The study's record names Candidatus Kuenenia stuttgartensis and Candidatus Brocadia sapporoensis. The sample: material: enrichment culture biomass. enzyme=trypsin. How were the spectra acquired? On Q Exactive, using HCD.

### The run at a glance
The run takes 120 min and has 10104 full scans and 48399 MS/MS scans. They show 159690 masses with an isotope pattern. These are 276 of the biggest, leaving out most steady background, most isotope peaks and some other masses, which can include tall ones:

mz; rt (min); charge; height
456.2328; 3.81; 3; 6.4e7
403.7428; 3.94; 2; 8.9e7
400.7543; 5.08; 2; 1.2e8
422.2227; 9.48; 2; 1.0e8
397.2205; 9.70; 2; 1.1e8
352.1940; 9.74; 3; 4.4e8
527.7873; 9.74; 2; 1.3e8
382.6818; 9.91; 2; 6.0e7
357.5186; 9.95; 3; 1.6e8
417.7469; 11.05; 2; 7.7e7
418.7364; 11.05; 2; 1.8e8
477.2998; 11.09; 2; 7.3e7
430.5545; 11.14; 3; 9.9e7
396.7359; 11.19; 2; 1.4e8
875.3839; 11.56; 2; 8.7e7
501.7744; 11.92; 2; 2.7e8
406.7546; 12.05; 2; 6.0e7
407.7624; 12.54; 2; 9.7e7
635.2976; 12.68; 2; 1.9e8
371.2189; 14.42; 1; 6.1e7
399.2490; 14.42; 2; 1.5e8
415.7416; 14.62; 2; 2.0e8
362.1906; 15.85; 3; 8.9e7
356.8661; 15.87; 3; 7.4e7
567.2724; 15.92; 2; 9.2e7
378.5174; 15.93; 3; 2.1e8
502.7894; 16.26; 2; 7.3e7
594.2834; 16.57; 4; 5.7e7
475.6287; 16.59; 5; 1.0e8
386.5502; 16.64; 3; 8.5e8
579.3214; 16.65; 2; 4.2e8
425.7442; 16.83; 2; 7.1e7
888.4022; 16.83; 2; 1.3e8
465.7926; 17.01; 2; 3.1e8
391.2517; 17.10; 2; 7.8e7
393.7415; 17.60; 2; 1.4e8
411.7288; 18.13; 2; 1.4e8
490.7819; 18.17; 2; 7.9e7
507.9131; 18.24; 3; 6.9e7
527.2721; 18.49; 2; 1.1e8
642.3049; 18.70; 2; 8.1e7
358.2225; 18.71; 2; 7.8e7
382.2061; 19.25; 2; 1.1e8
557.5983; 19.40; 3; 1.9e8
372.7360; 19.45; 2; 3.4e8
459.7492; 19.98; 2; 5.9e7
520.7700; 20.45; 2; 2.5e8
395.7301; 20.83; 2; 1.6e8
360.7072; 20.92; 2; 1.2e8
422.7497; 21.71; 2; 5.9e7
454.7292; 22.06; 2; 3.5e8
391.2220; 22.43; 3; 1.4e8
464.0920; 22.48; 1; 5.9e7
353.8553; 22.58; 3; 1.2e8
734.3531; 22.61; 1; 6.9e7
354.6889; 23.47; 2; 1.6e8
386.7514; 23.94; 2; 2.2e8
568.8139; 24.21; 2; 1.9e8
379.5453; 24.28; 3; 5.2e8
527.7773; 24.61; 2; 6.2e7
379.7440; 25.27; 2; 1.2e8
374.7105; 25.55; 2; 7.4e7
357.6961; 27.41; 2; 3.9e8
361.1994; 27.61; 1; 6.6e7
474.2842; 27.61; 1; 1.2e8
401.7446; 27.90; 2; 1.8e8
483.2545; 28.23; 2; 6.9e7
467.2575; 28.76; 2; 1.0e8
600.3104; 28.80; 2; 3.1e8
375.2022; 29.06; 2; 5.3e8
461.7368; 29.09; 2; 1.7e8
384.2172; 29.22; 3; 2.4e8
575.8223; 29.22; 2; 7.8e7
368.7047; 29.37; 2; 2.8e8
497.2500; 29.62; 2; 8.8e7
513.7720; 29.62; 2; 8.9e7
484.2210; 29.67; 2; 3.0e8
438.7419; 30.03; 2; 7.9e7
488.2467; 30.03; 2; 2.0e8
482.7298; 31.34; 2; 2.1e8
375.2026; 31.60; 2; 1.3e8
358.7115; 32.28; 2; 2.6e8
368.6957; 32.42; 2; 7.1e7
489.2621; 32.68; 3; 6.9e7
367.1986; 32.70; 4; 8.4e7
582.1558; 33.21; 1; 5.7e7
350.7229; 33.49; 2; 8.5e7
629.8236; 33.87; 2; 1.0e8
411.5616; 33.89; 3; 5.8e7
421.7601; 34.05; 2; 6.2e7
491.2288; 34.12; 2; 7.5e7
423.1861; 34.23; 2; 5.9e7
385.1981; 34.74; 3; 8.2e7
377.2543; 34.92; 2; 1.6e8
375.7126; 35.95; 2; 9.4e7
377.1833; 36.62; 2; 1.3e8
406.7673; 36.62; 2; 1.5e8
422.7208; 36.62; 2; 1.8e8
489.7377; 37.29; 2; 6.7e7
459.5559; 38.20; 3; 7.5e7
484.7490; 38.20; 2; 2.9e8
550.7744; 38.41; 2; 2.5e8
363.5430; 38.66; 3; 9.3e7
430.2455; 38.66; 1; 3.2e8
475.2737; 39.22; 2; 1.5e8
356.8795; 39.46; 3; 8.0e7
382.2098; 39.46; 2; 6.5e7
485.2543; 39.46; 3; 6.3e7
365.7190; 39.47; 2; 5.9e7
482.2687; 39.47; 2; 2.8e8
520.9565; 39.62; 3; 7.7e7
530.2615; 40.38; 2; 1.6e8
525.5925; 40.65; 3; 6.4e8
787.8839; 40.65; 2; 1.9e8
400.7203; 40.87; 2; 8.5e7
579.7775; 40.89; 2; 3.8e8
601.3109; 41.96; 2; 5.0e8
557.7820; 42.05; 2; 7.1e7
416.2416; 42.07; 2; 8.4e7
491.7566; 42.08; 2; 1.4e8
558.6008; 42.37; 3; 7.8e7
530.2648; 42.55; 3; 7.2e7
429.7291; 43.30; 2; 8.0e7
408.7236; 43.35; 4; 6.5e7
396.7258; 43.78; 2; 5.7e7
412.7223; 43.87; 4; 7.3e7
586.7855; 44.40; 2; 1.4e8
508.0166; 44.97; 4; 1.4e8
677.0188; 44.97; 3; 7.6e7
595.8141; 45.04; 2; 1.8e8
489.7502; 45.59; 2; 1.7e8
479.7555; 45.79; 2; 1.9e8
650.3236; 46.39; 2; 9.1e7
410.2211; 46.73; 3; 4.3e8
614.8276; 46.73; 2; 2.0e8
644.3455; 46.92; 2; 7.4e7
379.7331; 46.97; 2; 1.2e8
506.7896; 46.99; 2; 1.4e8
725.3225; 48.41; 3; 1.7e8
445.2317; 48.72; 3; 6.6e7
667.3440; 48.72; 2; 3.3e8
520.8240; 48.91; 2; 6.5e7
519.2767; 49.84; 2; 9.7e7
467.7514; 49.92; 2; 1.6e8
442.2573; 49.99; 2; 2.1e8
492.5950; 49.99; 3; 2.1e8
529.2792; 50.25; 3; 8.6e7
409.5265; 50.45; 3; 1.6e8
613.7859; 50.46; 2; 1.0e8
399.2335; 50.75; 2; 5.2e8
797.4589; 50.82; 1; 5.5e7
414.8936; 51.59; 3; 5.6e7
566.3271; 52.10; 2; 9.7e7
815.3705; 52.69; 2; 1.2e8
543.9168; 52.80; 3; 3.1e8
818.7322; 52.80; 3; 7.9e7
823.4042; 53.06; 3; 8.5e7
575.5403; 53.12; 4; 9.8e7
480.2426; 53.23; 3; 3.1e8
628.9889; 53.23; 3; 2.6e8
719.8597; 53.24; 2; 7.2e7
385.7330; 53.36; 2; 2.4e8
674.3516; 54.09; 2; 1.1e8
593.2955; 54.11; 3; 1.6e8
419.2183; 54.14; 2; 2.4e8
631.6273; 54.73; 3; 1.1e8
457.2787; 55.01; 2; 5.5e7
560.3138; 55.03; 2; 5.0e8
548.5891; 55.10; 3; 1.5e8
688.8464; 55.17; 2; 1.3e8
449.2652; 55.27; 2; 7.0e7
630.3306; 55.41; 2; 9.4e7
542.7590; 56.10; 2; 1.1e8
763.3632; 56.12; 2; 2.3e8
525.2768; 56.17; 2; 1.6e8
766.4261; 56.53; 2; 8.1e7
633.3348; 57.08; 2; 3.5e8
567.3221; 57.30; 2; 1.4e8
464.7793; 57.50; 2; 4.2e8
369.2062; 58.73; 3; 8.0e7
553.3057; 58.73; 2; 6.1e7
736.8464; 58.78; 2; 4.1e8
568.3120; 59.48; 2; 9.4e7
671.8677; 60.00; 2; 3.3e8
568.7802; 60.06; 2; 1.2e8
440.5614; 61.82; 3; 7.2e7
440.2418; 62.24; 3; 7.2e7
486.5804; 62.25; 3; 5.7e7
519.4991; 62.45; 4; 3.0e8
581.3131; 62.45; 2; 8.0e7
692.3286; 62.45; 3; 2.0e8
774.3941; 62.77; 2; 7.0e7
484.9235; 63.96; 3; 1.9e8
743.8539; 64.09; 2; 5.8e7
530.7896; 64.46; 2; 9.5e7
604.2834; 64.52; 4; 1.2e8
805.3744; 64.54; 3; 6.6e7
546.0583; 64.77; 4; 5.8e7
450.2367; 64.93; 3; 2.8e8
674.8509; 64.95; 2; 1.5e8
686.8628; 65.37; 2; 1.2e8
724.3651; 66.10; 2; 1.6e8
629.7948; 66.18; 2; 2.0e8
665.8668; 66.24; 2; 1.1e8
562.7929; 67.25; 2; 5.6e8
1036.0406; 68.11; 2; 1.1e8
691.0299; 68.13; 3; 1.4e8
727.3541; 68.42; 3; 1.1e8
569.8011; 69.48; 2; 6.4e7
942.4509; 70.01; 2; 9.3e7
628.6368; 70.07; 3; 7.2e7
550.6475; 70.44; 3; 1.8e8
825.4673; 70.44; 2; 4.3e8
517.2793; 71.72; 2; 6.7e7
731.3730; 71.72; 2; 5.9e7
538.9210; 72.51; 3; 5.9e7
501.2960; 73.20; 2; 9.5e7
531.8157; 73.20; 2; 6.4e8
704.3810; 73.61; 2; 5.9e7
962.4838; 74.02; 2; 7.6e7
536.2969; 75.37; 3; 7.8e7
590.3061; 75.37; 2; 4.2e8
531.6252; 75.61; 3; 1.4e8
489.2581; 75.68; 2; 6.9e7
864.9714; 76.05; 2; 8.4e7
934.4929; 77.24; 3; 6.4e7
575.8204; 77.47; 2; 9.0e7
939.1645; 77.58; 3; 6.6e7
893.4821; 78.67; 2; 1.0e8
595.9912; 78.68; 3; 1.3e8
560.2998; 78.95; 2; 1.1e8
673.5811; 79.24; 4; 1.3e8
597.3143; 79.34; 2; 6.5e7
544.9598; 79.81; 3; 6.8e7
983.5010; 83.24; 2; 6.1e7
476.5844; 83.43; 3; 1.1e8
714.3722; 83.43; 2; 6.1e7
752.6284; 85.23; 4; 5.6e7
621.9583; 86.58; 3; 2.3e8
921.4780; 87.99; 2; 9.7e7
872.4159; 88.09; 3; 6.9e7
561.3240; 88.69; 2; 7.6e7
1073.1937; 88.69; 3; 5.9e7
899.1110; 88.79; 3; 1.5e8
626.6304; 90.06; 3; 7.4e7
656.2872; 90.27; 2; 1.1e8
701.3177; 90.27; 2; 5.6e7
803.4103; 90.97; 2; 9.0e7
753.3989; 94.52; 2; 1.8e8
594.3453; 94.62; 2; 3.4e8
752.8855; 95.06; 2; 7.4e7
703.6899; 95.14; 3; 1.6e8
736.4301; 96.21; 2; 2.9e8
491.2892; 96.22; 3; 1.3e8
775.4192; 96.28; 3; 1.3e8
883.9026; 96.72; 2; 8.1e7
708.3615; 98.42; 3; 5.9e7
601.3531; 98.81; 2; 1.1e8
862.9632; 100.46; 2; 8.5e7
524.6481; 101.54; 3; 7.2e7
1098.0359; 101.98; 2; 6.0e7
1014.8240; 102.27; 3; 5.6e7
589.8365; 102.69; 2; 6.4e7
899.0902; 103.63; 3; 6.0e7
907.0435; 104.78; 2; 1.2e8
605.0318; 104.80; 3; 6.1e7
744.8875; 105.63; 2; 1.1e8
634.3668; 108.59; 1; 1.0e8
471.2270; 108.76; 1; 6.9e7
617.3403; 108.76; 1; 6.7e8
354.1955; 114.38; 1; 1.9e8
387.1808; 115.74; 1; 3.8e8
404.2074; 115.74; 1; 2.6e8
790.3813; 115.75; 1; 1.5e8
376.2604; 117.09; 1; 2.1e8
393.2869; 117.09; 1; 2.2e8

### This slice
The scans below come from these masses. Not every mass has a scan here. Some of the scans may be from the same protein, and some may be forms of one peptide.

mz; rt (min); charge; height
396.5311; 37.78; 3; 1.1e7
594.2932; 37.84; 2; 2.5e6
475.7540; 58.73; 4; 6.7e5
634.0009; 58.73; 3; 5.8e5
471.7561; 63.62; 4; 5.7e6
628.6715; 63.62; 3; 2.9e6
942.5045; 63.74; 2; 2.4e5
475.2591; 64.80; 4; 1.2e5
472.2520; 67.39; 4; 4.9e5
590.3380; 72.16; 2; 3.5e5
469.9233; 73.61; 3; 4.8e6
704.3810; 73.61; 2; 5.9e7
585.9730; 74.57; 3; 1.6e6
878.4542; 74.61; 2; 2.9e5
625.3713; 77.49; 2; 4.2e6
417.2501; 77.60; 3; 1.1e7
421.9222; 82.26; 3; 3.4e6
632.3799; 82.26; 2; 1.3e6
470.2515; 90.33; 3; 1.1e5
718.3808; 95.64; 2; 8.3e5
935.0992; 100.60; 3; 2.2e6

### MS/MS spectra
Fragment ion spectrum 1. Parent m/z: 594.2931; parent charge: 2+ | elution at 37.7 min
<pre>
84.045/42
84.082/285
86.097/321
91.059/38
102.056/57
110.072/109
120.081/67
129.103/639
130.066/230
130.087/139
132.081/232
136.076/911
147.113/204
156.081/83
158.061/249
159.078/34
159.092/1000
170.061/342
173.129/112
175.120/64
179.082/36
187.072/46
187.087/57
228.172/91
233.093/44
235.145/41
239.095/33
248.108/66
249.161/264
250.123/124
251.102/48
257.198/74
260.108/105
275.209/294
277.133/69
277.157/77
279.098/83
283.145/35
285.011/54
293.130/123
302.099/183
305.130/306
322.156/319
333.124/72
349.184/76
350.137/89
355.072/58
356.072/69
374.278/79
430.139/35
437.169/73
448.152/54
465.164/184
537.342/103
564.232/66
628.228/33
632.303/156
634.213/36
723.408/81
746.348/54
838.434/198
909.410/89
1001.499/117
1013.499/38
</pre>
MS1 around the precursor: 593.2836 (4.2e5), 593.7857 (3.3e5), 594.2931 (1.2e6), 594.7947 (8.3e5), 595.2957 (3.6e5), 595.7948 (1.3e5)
Candidate: WYDADYVKK - secure, 99%
Ion assignments: Imm-K-NH3 (84.082); y1-H2O (129.103); y1-NH3 (130.087); Imm-Y (136.076); y1 (147.113); Imm-W (159.092); y2-H2O (257.198); y2 (275.209); internal DAD (302.099); a2 (322.156); internal YDA (350.137); y3 (374.278); internal YDAD (465.164); y4 (537.342); y6 (723.408); y7 (838.434); y8 (1001.499)
Looks chimeric with: YIYNPADSSR (2+), giving y1 (175.120); b2 (277.157); y3 (349.184); y6 (632.303); y7 (746.348); y8 (909.410)

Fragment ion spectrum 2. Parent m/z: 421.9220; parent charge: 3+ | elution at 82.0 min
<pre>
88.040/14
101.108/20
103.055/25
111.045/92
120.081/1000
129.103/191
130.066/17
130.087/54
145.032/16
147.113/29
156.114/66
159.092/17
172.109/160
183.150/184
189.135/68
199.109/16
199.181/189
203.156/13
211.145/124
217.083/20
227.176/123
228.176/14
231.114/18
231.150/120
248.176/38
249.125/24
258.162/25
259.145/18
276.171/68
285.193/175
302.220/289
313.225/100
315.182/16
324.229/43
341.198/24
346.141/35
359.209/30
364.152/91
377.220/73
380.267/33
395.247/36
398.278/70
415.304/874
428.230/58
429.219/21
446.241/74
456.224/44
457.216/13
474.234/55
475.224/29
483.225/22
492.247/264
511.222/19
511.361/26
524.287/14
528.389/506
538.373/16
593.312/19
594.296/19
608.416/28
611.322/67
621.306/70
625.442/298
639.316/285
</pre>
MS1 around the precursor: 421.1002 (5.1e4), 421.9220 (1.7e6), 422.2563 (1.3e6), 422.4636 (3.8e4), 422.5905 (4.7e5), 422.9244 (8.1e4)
Candidate: KFTDFPLLIR(me) - probable, 90%
Ion assignments: Imm-D (88.040); a1 (101.108); Imm-F (120.081); y1-NH3 (172.109); internal PL-CO (183.150); y1 (189.135); internal LL-CO (199.181); internal PL (211.145); internal TD (217.083); internal LL (227.176); internal FT-H2O (231.114); a2 (248.176); internal FT (249.125); b2-H2O (258.162); b2-NH3 (259.145); b2 (276.171); y2-NH3 (285.193); y2 (302.220); y5++ (313.225); internal PLL (324.229); internal FTD-H2O (346.141); b3-H2O (359.209); internal FTD (364.152); b3 (377.220); y3-NH3 (398.278); y3 (415.304); b4-H2O (474.234); b4-NH3 (475.224); b4 (492.247); internal FTDF (511.222); y4-NH3 (511.361); y4 (528.389); y5-NH3 (608.416); a5 (611.322); b5-H2O (621.306); y5 (625.442); b5 (639.316)

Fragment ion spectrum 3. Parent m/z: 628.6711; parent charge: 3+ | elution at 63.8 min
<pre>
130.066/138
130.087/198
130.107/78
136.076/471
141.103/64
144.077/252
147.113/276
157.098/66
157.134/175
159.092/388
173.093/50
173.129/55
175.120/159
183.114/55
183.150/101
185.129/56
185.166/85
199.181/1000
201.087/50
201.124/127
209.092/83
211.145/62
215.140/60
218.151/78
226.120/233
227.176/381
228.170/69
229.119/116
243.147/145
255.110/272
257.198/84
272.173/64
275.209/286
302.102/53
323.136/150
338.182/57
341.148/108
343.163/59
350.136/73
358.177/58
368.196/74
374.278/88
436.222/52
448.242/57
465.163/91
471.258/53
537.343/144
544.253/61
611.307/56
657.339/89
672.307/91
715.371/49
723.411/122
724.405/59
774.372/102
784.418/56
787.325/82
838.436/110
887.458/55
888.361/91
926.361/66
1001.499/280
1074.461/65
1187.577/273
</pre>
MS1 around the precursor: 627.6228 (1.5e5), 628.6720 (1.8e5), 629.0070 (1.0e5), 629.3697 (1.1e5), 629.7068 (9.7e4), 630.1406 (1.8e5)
Relative to scan 1, the neutral mass is about 696.42 Da heavier. Shared peaks include scan 1's y1, y2, y3, y4, y6, y7 and y8.
Candidate: ILIDNKWYDADYVKK - secure, 99%
Ion assignments: y1-NH3 (130.087); Imm-Y (136.076); y1 (147.113); Imm-W (159.092); a2 (199.181); internal ID-CO (201.124); b2 (227.176); internal VK (228.170); internal ID (229.119); internal NK (243.147); y2-H2O (257.198); y2 (275.209); internal DAD (302.102); internal IDN (343.163); internal YDA (350.136); internal DNK (358.177); y3 (374.278); internal YDAD (465.163); internal IDNK (471.258); y4 (537.343); internal DNKW (544.253); y6 (723.411); y7 (838.436); y8 (1001.499); y9 (1187.577)

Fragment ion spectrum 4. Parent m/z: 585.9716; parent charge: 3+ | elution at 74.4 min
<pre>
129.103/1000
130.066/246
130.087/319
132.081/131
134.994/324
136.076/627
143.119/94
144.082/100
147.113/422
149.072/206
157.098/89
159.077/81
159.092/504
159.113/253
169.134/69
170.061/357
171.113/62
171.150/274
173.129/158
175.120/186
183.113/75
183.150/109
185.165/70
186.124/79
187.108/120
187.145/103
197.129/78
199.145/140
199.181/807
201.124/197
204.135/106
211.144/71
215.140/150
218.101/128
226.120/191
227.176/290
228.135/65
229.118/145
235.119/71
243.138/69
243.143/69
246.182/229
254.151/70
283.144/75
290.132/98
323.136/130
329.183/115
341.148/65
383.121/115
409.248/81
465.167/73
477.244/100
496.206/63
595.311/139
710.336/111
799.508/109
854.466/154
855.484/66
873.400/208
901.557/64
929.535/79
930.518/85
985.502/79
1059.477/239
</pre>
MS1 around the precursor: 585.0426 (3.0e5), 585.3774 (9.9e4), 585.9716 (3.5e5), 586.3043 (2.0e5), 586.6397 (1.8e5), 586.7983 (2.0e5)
Relative to scan 3, this peptide measures about 128.10 Da lighter. The peaks in common include scan 3's b2 and y1. Shifted by that mass: scan 3's y3 to 246.182 (y2 here), y4 to 409.248 (y3 here), y6 to 595.311 (y5 here), y7 to 710.336 (y6 here), y8 to 873.400 (y7 here).
Candidate: ILIDNKWYDADYVK - secure, 99%
Ion assignments: y1-H2O (129.103); y1-NH3 (130.087); Imm-Y (136.076); y1 (147.113); Imm-W (159.092); a2 (199.181); b2 (227.176); y2 (246.182); y3 (409.248); internal YDAD (465.167); y5 (595.311); y6 (710.336); y7 (873.400); y8 (1059.477)

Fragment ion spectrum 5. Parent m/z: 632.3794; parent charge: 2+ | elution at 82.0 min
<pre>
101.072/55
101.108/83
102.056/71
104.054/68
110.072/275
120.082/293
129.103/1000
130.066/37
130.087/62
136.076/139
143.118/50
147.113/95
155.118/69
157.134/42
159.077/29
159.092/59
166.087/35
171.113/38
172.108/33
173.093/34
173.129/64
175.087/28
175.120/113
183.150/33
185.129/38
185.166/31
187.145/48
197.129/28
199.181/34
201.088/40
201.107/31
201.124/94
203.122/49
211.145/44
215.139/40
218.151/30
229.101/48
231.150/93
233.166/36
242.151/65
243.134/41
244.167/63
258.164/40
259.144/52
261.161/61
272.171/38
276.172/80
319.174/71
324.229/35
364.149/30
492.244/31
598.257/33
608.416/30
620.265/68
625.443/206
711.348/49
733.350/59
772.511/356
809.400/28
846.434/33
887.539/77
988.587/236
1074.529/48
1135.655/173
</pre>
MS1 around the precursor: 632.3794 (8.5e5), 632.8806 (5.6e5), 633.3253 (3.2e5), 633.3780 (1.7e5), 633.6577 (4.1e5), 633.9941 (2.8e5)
The same neutral mass as scan 2, in a different charge state and at about the same time. The peaks in common include that scan's b2, b4 and y5.
Candidate: KFTDFPLLIR(me) - uncertain, 55%
Ion assignments: a1 (101.108); Imm-F (120.082); y1-NH3 (172.108); b2-H2O (258.164); b2-NH3 (259.144); b2 (276.172); internal PLL (324.229); internal FTD (364.149); b4 (492.244); y5-NH3 (608.416); y5 (625.443); y6 (772.511); y7 (887.539); y8 (988.587); y9 (1135.655)

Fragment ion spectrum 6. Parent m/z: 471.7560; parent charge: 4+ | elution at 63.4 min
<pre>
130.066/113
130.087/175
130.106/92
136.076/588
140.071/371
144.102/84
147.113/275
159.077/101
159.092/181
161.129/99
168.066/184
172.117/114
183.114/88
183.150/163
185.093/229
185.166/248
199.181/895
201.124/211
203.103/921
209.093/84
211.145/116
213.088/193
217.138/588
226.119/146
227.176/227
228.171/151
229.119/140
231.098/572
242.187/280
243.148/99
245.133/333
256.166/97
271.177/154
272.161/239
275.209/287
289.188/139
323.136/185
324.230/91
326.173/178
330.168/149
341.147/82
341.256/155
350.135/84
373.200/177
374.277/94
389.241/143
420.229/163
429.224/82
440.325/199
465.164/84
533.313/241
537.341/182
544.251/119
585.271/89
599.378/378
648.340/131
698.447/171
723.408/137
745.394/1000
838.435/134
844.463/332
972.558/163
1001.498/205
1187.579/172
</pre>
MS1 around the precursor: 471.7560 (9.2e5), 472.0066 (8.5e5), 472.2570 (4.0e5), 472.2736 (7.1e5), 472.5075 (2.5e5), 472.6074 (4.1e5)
The same neutral mass as scan 3, at another charge and at about the same time. Recurring here: that scan's y1, y2, y3, y4, y6, y7, y8 and y9.
Candidate: ILIDNKWYDADYVKK - secure, 99%
Ion assignments: y1-NH3 (130.087); Imm-Y (136.076); y1 (147.113); Imm-W (159.092); a2 (199.181); b2 (227.176); y2 (275.209); internal YDA (350.135); y3 (374.277); internal NKW (429.224); internal YDAD (465.164); y4 (537.341); internal DNKW (544.251); y6 (723.408); y7 (838.435); y8 (1001.498); y9 (1187.579)

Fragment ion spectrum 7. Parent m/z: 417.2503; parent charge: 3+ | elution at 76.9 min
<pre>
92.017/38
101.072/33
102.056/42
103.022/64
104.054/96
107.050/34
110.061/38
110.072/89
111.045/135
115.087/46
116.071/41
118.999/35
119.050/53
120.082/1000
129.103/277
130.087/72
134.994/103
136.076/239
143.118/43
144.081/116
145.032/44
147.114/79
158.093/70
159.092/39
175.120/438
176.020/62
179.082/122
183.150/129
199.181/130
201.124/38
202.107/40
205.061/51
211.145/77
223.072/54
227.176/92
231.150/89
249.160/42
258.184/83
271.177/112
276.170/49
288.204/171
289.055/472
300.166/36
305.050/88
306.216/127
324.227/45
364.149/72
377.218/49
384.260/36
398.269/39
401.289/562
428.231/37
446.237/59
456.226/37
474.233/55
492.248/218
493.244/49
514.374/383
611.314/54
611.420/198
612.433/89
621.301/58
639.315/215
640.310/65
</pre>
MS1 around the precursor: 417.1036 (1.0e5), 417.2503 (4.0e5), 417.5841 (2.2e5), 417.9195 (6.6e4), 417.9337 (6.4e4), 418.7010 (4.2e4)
Relative to scan 2, the neutral mass is about 14.02 Da lighter. The peaks in common include that scan's b2, b3, b4 and b5. Shifted by that mass: scan 2's y1 to 175.120, y2 to 288.204, y3 to 401.289, y4 to 514.374, y5 to 611.420.
Candidate: KFTDFPLLIR - secure, 99%
Ion assignments: Imm-F (120.082); y1-NH3 (158.093); y1 (175.120); internal PL-CO (183.150); internal LL-CO (199.181); internal PL (211.145); internal LL (227.176); y2-NH3 (271.177); b2 (276.170); y2 (288.204); y5++ (306.216); internal PLL (324.227); internal FTD (364.149); b3 (377.218); y3-NH3 (384.260); y3 (401.289); b4-H2O (474.233); b4 (492.248); y4 (514.374); y5 (611.420); b5-H2O (621.301); b5 (639.315)

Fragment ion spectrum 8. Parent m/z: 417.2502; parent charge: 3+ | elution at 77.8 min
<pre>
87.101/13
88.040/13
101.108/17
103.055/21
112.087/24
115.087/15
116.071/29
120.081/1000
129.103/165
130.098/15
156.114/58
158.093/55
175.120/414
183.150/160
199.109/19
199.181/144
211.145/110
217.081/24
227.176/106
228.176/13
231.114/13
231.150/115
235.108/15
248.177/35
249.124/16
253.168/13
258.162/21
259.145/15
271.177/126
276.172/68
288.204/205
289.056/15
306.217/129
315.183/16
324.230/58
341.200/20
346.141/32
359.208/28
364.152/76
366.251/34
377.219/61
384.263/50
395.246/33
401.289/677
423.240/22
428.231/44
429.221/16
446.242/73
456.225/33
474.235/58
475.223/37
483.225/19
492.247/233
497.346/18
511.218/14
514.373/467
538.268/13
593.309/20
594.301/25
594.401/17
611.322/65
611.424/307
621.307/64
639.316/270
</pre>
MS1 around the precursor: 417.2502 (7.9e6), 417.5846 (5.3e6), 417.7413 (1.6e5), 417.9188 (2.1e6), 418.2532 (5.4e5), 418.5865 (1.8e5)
Same precursor as scan 7. Recurring here: scan 7's b4, b5, y1, y2, y3, y4, y5 and y5++.
Candidate: KFTDFPLLIR - secure, 99%
Ion assignments: Imm-D (88.040); a1 (101.108); Imm-R-NH3 (112.087); Imm-F (120.081); y1-NH3 (158.093); y1 (175.120); internal PL-CO (183.150); internal LL-CO (199.181); internal PL (211.145); internal TD (217.081); internal LL (227.176); internal FT-H2O (231.114); a2 (248.177); internal FT (249.124); b2-H2O (258.162); b2-NH3 (259.145); y2-NH3 (271.177); b2 (276.172); y2 (288.204); y5++ (306.217); internal PLL (324.230); internal FTD-H2O (346.141); b3-H2O (359.208); internal FTD (364.152); b3 (377.219); y3-NH3 (384.263); y3 (401.289); b4-H2O (474.235); b4-NH3 (475.223); b4 (492.247); y4-NH3 (497.346); internal FTDF (511.218); y4 (514.373); y5-NH3 (594.401); a5 (611.322); y5 (611.424); b5-H2O (621.307); b5 (639.316)

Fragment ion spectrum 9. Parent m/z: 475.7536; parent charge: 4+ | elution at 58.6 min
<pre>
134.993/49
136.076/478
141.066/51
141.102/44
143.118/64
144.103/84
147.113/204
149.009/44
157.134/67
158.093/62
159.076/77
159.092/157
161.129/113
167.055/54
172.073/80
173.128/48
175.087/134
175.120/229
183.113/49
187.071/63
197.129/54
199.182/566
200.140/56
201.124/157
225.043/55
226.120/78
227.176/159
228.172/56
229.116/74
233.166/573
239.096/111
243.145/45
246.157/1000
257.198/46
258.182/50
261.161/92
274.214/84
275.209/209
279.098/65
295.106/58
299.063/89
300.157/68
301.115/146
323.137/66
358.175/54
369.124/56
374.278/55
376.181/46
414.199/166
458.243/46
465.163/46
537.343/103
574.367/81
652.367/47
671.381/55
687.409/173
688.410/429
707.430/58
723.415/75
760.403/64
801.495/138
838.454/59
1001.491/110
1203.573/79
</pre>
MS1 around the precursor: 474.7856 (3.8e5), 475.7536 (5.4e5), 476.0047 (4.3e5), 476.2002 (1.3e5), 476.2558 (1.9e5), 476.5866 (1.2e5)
Against scan 6, this peptide measures about 15.99 Da heavier. Shared peaks include scan 6's b2, y1, y2, y3, y4 and y8. Moved by the same mass: scan 6's y9 to 1203.573.
Candidate: ILIDNKW(ox)YDADYVKK - probable, 90%
Ion assignments: Imm-Y (136.076); y1 (147.113); Imm-W (159.092); a2 (199.182); b2 (227.176); y2-H2O (257.198); y2-NH3 (258.182); y2 (275.209); internal DNK (358.175); y3 (374.278); internal YDAD (465.163); y4 (537.343); y5 (652.367); y8 (1001.491); y9 (1203.573)

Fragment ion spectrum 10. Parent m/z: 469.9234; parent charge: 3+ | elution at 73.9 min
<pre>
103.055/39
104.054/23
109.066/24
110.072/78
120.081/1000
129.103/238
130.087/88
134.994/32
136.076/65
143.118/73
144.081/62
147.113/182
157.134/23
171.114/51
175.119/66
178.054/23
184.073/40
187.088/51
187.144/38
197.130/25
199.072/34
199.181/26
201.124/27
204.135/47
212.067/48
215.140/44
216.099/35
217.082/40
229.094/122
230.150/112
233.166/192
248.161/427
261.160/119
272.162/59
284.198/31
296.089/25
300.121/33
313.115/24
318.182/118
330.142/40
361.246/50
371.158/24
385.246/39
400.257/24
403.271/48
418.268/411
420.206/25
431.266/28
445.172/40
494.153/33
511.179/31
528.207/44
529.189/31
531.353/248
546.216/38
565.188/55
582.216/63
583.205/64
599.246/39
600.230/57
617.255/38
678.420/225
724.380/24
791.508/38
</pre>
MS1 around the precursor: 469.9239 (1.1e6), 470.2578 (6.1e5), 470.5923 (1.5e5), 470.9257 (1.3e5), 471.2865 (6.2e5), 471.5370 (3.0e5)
Candidate: NNTDTALFLGITK - secure, 99%
Ion assignments: Imm-F (120.081); y1-H2O (129.103); y1-NH3 (130.087); internal LG-CO (143.118); y1 (147.113); internal LG (171.114); internal IT-CO (187.144); internal IT-H2O (197.130); internal TD-H2O (199.072); y4-NH3++ (201.124); b2-NH3 (212.067); internal IT (215.140); internal NT (216.099); internal TD (217.082); b2 (229.094); y2-H2O (230.150); internal LF-CO (233.166); y2 (248.161); internal LF (261.160); internal GIT (272.162); internal LGI (284.198); b3-NH3 (313.115); internal FLG (318.182); b3 (330.142); y3 (361.246); internal LGIT (385.246); y4-H2O (400.257); y4 (418.268); internal LFLG (431.266); b4 (445.172); b5-H2O (528.207); b5-NH3 (529.189); y5 (531.353); b5 (546.216); b6-H2O (599.246); b6-NH3 (600.230); b6 (617.255); y6 (678.420); y7 (791.508)

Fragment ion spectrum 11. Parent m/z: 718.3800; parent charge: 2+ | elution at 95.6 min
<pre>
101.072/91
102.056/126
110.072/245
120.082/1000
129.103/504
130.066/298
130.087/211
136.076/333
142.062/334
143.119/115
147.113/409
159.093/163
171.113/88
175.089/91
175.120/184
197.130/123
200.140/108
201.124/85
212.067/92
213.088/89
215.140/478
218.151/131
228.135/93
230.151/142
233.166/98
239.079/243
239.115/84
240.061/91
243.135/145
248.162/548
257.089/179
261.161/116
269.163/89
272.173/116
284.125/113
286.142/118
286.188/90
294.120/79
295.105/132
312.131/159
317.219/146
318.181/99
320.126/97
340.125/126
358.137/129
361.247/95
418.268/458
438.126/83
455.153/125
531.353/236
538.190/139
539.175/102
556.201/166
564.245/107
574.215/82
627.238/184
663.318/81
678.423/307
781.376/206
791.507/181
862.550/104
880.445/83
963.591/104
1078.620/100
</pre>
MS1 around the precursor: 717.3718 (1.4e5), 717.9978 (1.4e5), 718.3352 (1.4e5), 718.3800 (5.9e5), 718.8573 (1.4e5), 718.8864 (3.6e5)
Relative to scan 10, this peptide measures about 28.00 Da heavier. The peaks in common include scan 10's y1, y2, y3, y4, y5, y6 and y7. Moved by the same mass: scan 10's b2 to 257.089, b3 to 358.137, b5 to 574.215.
Candidate: (fo)-NNTDTALFLGITK - probable, 90%
Ion assignments: Imm-F (120.082); y1-H2O (129.103); y1-NH3 (130.087); internal LG-CO (143.119); y1 (147.113); internal LG (171.113); internal IT-H2O (197.130); internal IT (215.140); y2-H2O (230.151); internal LF-CO (233.166); b2-H2O (239.079); b2-NH3 (240.061); y2 (248.162); b2 (257.089); internal LF (261.161); internal FLG (318.181); b3-H2O (340.125); b3 (358.137); y3 (361.247); y4 (418.268); b4-H2O (455.153); y5 (531.353); b5-H2O (556.201); b5 (574.215); b6-H2O (627.238); y6 (678.423); y7 (791.507); y8 (862.550); y9 (963.591); y10 (1078.620)

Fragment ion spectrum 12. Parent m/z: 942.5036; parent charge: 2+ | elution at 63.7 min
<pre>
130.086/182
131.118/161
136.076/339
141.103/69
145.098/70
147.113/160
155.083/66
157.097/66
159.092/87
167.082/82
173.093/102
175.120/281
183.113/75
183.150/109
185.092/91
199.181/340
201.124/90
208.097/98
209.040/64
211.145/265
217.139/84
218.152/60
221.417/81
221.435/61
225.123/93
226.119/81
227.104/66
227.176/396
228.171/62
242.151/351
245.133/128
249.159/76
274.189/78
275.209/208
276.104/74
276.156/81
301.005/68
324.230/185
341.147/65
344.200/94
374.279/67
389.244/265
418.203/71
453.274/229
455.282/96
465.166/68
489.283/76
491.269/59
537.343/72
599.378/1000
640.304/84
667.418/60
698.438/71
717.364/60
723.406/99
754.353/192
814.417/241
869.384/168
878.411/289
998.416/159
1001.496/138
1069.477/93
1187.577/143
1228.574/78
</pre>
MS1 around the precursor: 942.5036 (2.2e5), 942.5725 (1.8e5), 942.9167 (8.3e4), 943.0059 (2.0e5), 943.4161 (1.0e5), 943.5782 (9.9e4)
Same neutral mass as scan 3, at another charge and at about the same time. Recurring here: that scan's b2, y1, y2, y3, y4, y6, y8 and y9.
Candidate: ILIDNKWYDADYVKK - secure, 99%
Ion assignments: y1-NH3 (130.086); Imm-Y (136.076); y1 (147.113); Imm-W (159.092); a2 (199.181); b2 (227.176); y2 (275.209); y3 (374.279); internal YDAD (465.166); y4 (537.343); y6 (723.406); y8 (1001.496); y9 (1187.577)

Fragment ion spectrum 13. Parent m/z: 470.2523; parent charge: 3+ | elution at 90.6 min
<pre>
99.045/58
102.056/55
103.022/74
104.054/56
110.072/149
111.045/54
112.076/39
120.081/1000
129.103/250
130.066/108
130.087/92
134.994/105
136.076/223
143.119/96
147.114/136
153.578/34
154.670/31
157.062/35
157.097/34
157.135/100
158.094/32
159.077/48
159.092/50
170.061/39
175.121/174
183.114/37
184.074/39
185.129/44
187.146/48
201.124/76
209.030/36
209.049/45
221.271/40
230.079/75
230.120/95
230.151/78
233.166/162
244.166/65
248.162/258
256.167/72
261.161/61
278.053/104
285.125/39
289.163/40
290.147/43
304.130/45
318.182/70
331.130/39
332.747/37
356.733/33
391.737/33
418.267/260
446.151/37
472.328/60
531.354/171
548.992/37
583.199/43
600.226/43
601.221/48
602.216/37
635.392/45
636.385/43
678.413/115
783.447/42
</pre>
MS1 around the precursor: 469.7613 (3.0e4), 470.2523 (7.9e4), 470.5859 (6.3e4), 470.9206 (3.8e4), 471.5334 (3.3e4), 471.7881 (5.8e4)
Relative to scan 10, this peptide measures about 0.99 Da heavier. Shared peaks include that scan's y1, y2, y4, y5 and y6. Shifted by that mass: scan 10's b2 to 230.079, b3 to 331.130, b4 to 446.151.
Candidate: NN(deam)TDTALFLGITK - uncertain, 55%; alternatively N(deam)NTDTALFLGITK - uncertain, 45%
The fragments leave the site open.
Ion assignments, taking the likeliest candidate: Imm-F (120.081); y1-H2O (129.103); y1-NH3 (130.087); y1 (147.114); internal AL-CO (157.135); internal AL (185.129); y4-NH3++ (201.124); b2 (230.079); y2-H2O (230.151); internal LF-CO (233.166); y2 (248.162); internal LF (261.161); internal FLG (318.182); b3 (331.130); y4 (418.267); b4 (446.151); y5 (531.354); b6-H2O (600.226); b6-NH3 (601.221); y6 (678.413)

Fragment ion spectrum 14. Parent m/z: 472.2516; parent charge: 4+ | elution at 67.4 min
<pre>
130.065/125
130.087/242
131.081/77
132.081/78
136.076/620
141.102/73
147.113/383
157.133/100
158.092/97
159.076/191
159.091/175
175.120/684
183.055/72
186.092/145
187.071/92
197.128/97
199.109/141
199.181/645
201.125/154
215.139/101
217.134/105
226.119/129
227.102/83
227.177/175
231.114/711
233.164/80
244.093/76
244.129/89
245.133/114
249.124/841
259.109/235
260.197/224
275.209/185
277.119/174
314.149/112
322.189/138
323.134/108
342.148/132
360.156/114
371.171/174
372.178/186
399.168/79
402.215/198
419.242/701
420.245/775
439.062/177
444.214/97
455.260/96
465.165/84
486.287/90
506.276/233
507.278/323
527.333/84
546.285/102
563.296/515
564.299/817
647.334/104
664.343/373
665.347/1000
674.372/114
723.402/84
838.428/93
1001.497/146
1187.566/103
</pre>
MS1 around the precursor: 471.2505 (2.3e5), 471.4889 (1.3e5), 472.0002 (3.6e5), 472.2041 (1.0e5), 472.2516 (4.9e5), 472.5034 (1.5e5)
Candidate: ILIDN(deam)KWYDADYVKK at M+1 - favoured, 75%
Ion assignments: y1-NH3 (130.087); Imm-Y (136.076); y1 (147.113); Imm-W (159.091); a2 (199.181); b2 (227.177); y2 (275.209); y6 (723.402); y7 (838.428); y8 (1001.497); y9 (1187.566)

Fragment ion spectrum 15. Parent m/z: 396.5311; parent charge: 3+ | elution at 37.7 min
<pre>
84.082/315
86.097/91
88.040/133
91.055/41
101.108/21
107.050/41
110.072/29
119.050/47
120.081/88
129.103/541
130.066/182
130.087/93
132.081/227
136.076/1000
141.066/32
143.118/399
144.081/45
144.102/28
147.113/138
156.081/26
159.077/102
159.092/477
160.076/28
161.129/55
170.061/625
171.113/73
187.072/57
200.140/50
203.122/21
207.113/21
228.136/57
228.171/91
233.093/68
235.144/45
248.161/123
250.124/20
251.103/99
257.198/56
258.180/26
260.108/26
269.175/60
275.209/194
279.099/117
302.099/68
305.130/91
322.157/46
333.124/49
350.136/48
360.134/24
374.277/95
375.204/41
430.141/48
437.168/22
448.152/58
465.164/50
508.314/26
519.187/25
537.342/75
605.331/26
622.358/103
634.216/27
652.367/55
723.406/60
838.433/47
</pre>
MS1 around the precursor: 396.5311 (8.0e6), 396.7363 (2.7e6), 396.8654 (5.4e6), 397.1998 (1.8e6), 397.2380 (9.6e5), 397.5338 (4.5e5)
Same neutral mass as scan 1, in a different charge state and at about the same time. Recurring here: that scan's y1, y2, y3, y4, y6 and y7.
Candidate: WYDADYVKK - secure, 99%
Ion assignments: Imm-K-NH3 (84.082); Imm-D (88.040); Imm-K (101.108); y1-H2O (129.103); y1-NH3 (130.087); Imm-Y (136.076); y1 (147.113); Imm-W (159.092); y2-H2O (257.198); y2-NH3 (258.180); y4++ (269.175); y2 (275.209); internal DAD (302.099); a2 (322.157); internal YDA (350.136); y3 (374.277); internal YDAD (465.164); y4 (537.342); y5 (652.367); y6 (723.406); y7 (838.433)

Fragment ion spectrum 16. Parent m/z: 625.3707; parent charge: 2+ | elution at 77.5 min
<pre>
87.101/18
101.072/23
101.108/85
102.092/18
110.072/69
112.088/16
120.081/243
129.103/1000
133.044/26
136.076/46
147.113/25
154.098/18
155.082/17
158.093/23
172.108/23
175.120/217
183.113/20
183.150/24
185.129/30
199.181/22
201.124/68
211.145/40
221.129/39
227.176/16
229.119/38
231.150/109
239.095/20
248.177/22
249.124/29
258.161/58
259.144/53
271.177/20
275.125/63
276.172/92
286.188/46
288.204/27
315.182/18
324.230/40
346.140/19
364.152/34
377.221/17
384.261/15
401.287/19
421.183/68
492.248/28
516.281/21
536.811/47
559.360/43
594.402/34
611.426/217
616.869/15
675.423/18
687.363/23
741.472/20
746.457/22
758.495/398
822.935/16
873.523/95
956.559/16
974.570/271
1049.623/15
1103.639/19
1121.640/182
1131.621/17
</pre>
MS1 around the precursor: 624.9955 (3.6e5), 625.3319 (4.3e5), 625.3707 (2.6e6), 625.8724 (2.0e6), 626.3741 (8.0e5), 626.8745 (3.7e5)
The same neutral mass as scan 8, in a different charge state and at about the same time. Recurring here: that scan's b2, b3, b4, y1, y2, y3 and y5.
Candidate: KFTDFPLLIR - secure, 99%
Ion assignments: a1 (101.108); Imm-R-NH3 (112.088); Imm-F (120.081); y1-NH3 (158.093); y1 (175.120); internal PL-CO (183.150); internal LL-CO (199.181); internal PL (211.145); internal FT-CO (221.129); internal LL (227.176); a2 (248.177); internal FT (249.124); b2-H2O (258.161); b2-NH3 (259.144); y2-NH3 (271.177); b2 (276.172); y2 (288.204); internal PLL (324.230); internal FTD-H2O (346.140); internal FTD (364.152); b3 (377.221); y3-NH3 (384.261); y3 (401.287); b4 (492.248); y5-NH3 (594.402); y5 (611.426); y6-NH3 (741.472); y6 (758.495); y7 (873.523); y8-H2O (956.559); y8 (974.570); y9-H2O (1103.639); y9 (1121.640)

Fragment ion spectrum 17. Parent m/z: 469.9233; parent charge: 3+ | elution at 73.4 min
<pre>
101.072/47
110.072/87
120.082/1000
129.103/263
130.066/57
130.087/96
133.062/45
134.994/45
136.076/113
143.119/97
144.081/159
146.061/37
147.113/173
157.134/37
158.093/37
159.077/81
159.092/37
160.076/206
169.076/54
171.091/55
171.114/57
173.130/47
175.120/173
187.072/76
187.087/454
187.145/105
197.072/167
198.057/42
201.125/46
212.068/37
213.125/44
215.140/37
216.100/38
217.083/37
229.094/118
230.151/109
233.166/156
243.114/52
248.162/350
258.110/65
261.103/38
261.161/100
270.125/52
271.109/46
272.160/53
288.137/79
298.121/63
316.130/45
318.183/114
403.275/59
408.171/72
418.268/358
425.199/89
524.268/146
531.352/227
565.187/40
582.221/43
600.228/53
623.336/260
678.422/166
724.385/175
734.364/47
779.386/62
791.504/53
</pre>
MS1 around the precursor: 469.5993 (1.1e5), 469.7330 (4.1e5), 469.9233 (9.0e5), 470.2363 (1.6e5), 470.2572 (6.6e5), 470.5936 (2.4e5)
Same precursor as scan 10 and at about the same time. The peaks in common include scan 10's b2, y1, y2, y4, y5, y6 and y7.
Candidate: NNTDTALFLGITK - secure, 99%
Ion assignments: Imm-F (120.082); y1-H2O (129.103); y1-NH3 (130.087); y1 (147.113); y4-NH3++ (201.125); b2-NH3 (212.068); b2 (229.094); y2-H2O (230.151); y2 (248.162); internal GIT (272.160); internal FLG (318.183); y4 (418.268); y5 (531.352); b6-NH3 (600.228); y6 (678.422); y7 (791.504)

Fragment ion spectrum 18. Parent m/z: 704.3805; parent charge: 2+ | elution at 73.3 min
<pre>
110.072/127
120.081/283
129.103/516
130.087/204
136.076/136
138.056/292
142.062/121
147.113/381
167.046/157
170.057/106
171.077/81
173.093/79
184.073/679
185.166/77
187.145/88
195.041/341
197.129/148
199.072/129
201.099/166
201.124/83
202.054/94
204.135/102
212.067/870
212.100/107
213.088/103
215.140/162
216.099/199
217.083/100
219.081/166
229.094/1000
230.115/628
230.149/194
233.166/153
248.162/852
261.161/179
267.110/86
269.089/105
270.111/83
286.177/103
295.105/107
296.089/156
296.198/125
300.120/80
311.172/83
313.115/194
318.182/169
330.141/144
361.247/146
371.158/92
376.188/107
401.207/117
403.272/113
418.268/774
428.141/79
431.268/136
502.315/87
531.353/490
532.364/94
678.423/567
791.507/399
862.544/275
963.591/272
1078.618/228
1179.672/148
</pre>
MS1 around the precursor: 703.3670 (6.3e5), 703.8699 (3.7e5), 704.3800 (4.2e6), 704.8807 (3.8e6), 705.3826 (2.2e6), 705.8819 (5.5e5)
Same neutral mass as scan 17, in a different charge state and at about the same time. Recurring here: scan 17's b2, y1, y2, y4, y5, y6 and y7.
Candidate: NNTDTALFLGITK - secure, 99%
Ion assignments: Imm-F (120.081); y1-H2O (129.103); y1-NH3 (130.087); y1 (147.113); internal TA (173.093); internal IT-CO (187.145); internal IT-H2O (197.129); internal TD-H2O (199.072); a2 (201.099); b2-NH3 (212.067); internal IT (215.140); internal NT (216.099); internal TD (217.083); b2 (229.094); y2-H2O (230.149); internal LF-CO (233.166); y2 (248.162); internal LF (261.161); internal TAL (286.177); b3-NH3 (313.115); internal FLG (318.182); b3 (330.141); y3 (361.247); internal DTAL (401.207); y4 (418.268); b4-NH3 (428.141); internal LFLG (431.268); y5 (531.353); y6 (678.423); y7 (791.507); y8 (862.544); y9 (963.591); y10 (1078.618); y11 (1179.672)

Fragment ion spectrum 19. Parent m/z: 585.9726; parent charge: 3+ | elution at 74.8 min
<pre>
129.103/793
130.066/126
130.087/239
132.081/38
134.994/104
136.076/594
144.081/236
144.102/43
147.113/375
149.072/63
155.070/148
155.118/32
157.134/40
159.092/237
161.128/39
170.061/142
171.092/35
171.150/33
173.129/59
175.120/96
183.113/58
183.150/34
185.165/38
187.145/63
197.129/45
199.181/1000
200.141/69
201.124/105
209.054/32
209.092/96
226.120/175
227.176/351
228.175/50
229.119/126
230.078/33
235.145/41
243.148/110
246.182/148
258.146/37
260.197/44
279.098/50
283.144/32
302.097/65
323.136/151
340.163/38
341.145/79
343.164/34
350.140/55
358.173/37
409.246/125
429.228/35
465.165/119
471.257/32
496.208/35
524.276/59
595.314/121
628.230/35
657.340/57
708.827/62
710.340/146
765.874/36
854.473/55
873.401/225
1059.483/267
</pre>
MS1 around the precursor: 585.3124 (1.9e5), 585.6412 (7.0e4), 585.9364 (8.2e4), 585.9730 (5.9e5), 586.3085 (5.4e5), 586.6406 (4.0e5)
Same precursor as scan 4 and at about the same time. Shared peaks include scan 4's b2, y1, y2, y3, y5, y6, y7 and y8.
Candidate: ILIDNKWYDADYVK - secure, 99%
Ion assignments: y1-H2O (129.103); y1-NH3 (130.087); Imm-Y (136.076); y1 (147.113); Imm-W (159.092); a2 (199.181); internal ID-CO (201.124); b2 (227.176); internal ID (229.119); internal DN (230.078); internal NK (243.148); y2 (246.182); internal YD (279.098); internal DAD (302.097); internal IDN (343.164); internal DNK (358.173); y3 (409.246); internal NKW (429.228); internal YDAD (465.165); internal IDNK (471.257); y4 (524.276); y5 (595.314); y11++ (708.827); y6 (710.340); y7 (873.401); y8 (1059.483)

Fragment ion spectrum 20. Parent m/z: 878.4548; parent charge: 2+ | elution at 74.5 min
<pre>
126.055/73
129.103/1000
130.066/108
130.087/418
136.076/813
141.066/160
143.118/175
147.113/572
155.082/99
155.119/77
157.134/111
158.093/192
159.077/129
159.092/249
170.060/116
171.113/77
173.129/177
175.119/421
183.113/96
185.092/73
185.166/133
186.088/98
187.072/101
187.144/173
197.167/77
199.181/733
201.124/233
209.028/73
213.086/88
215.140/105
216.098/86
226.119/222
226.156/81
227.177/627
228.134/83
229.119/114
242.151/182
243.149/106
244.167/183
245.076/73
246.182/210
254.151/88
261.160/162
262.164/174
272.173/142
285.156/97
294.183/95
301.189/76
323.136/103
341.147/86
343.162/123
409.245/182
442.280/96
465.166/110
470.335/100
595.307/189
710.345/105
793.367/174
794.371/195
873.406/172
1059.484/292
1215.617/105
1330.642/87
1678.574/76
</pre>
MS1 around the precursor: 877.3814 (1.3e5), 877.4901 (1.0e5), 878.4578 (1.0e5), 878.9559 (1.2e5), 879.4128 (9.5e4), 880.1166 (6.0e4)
The same neutral mass as scan 19, at another charge and at about the same time. Recurring here: scan 19's b2, y1, y2, y3, y5, y6, y7 and y8.
Candidate: ILIDNKWYDADYVK - secure, 99%
Ion assignments: y1-H2O (129.103); y1-NH3 (130.087); Imm-Y (136.076); y1 (147.113); Imm-W (159.092); a2 (199.181); b2 (227.177); y2 (246.182); internal IDN (343.162); y3 (409.245); internal YDAD (465.166); y5 (595.307); y6 (710.345); y7 (873.406); y8 (1059.484); b10-NH3 (1215.617); b11-NH3 (1330.642)

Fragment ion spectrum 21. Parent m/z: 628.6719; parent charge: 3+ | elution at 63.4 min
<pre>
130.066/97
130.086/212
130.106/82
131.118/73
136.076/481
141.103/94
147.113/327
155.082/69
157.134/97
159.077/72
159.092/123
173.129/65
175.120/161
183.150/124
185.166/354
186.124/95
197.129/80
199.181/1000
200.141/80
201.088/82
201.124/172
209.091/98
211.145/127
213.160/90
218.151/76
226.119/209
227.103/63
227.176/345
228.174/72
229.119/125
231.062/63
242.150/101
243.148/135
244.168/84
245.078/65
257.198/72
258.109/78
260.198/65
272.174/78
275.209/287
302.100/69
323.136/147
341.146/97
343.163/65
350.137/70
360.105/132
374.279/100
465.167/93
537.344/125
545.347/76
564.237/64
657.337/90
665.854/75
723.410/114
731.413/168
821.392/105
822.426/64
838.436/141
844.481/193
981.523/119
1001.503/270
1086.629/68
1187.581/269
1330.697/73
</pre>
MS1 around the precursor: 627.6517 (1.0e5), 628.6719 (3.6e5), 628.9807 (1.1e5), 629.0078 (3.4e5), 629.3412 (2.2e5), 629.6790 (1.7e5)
Same neutral mass as scan 6, in a different charge state and at about the same time. The peaks in common include that scan's y1, y2, y3, y4, y6, y7, y8 and y9.
Candidate: ILIDNKWYDADYVKK - secure, 99%
Ion assignments: y1-NH3 (130.086); Imm-Y (136.076); y1 (147.113); Imm-W (159.092); a2 (199.181); internal ID-CO (201.124); b2 (227.176); internal VK (228.174); internal ID (229.119); internal NK (243.148); y2-H2O (257.198); y2 (275.209); internal DAD (302.100); internal IDN (343.163); internal YDA (350.137); y3 (374.279); internal YDAD (465.167); y4 (537.344); y6 (723.410); y7 (838.436); y8 (1001.503); y9 (1187.581)

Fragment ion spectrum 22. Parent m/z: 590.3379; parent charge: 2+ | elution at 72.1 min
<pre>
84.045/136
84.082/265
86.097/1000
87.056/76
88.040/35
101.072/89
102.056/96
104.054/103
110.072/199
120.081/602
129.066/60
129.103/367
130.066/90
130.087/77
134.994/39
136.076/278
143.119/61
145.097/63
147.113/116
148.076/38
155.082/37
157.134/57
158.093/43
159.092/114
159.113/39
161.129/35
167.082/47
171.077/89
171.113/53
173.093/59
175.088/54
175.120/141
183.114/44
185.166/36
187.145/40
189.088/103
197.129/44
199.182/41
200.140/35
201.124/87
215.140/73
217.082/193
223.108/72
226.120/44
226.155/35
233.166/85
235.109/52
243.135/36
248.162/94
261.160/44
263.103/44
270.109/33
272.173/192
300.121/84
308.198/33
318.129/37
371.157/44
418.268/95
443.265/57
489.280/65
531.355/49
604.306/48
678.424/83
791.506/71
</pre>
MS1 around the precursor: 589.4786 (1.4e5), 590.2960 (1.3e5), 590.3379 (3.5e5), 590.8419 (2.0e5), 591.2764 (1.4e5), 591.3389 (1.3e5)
Compared with scan 18, the neutral mass is about 228.09 Da lighter. Recurring here: scan 18's y1, y2, y4, y5, y6 and y7.
Candidate: TDTALFLGITK - secure, 99%
Ion assignments: Imm-K-NH3 (84.082); Imm-L/I (86.097); Imm-D (88.040); Imm-F (120.081); y1-H2O (129.103); y1-NH3 (130.087); y1 (147.113); a2 (189.088); b2 (217.082); y2 (248.162); b3-H2O (300.121); b3 (318.129); b4-H2O (371.157); y4 (418.268); y5 (531.355); y6 (678.424); y7 (791.506)

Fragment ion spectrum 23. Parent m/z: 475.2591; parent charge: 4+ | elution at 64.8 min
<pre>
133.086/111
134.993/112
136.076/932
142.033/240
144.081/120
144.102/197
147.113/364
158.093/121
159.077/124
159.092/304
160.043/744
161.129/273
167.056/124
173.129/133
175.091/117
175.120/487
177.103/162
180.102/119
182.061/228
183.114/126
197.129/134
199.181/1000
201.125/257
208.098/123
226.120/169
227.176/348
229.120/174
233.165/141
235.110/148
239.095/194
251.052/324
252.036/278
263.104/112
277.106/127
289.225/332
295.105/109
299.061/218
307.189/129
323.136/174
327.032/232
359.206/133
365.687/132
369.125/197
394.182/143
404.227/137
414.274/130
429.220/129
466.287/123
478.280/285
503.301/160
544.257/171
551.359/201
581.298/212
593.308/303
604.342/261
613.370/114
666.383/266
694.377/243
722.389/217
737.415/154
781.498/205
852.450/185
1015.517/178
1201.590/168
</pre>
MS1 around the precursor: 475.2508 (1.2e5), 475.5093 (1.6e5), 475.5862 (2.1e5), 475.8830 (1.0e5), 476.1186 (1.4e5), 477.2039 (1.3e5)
Against scan 6, this peptide measures about 14.01 Da heavier. Recurring here: that scan's b2 and y1. Moved by the same mass: that scan's y2 to 289.225, y4 to 551.359, y6 to 737.415, y7 to 852.450, y8 to 1015.517.
Candidate: ILIDNKWYDADYVK(me)K - favoured, 75%; alternatively ILIDNKWYDADYVKK(me) - outside chance, 15%
The fragments leave the site open.
Ion assignments, taking the likeliest candidate: Imm-Y (136.076); y1 (147.113); Imm-W (159.092); a2 (199.181); b2 (227.176); y2 (289.225); internal DNKW (544.257); y4 (551.359); b9++ (581.298); y5 (666.383); y6 (737.415); y7 (852.450); y8 (1015.517); y9 (1201.590)

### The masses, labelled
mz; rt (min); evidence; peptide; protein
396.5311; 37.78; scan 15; WYDADYVKK; narG
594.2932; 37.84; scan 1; WYDADYVKK; narG
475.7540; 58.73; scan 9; ILIDNKW(ox)YDADYVKK; narG
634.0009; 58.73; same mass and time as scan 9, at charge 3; ILIDNKW(ox)YDADYVKK; narG
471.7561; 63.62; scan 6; ILIDNKWYDADYVKK; narG
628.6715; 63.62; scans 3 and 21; ILIDNKWYDADYVKK; narG
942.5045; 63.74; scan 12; ILIDNKWYDADYVKK; narG
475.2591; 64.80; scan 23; ILIDNKWYDADYVK(me)K (site uncertain); narG
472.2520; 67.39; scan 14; ILIDN(deam)KWYDADYVKK at M+1 (uncertain); narG, if the peptide is right
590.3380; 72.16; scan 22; TDTALFLGITK; narG
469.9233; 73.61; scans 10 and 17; NNTDTALFLGITK; narG
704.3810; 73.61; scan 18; NNTDTALFLGITK; narG
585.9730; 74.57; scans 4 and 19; ILIDNKWYDADYVK; narG
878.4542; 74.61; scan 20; ILIDNKWYDADYVK; narG
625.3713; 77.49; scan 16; KFTDFPLLIR; narG
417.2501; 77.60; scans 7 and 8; KFTDFPLLIR; narG
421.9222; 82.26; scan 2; KFTDFPLLIR(me); narG
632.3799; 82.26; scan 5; KFTDFPLLIR(me) (uncertain); narG, if the peptide is right
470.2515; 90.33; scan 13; NN(deam)TDTALFLGITK (site uncertain); narG
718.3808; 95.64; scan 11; (fo)-NNTDTALFLGITK; narG
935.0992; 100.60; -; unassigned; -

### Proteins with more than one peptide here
- Scans 1, 2, 3, 4, 6, 7, 8, 9, 10, 11, 12, 13, 15, 16, 17, 18, 19, 20, 21, 22 and 23: 6 peptides of Nitrite oxidoreductase subunit A (narG, Q1PZD8, Kuenenia stuttgartiensis). These scans cover residues 352-388 of its 1148 residues. Scans 5 and 14 may belong here too.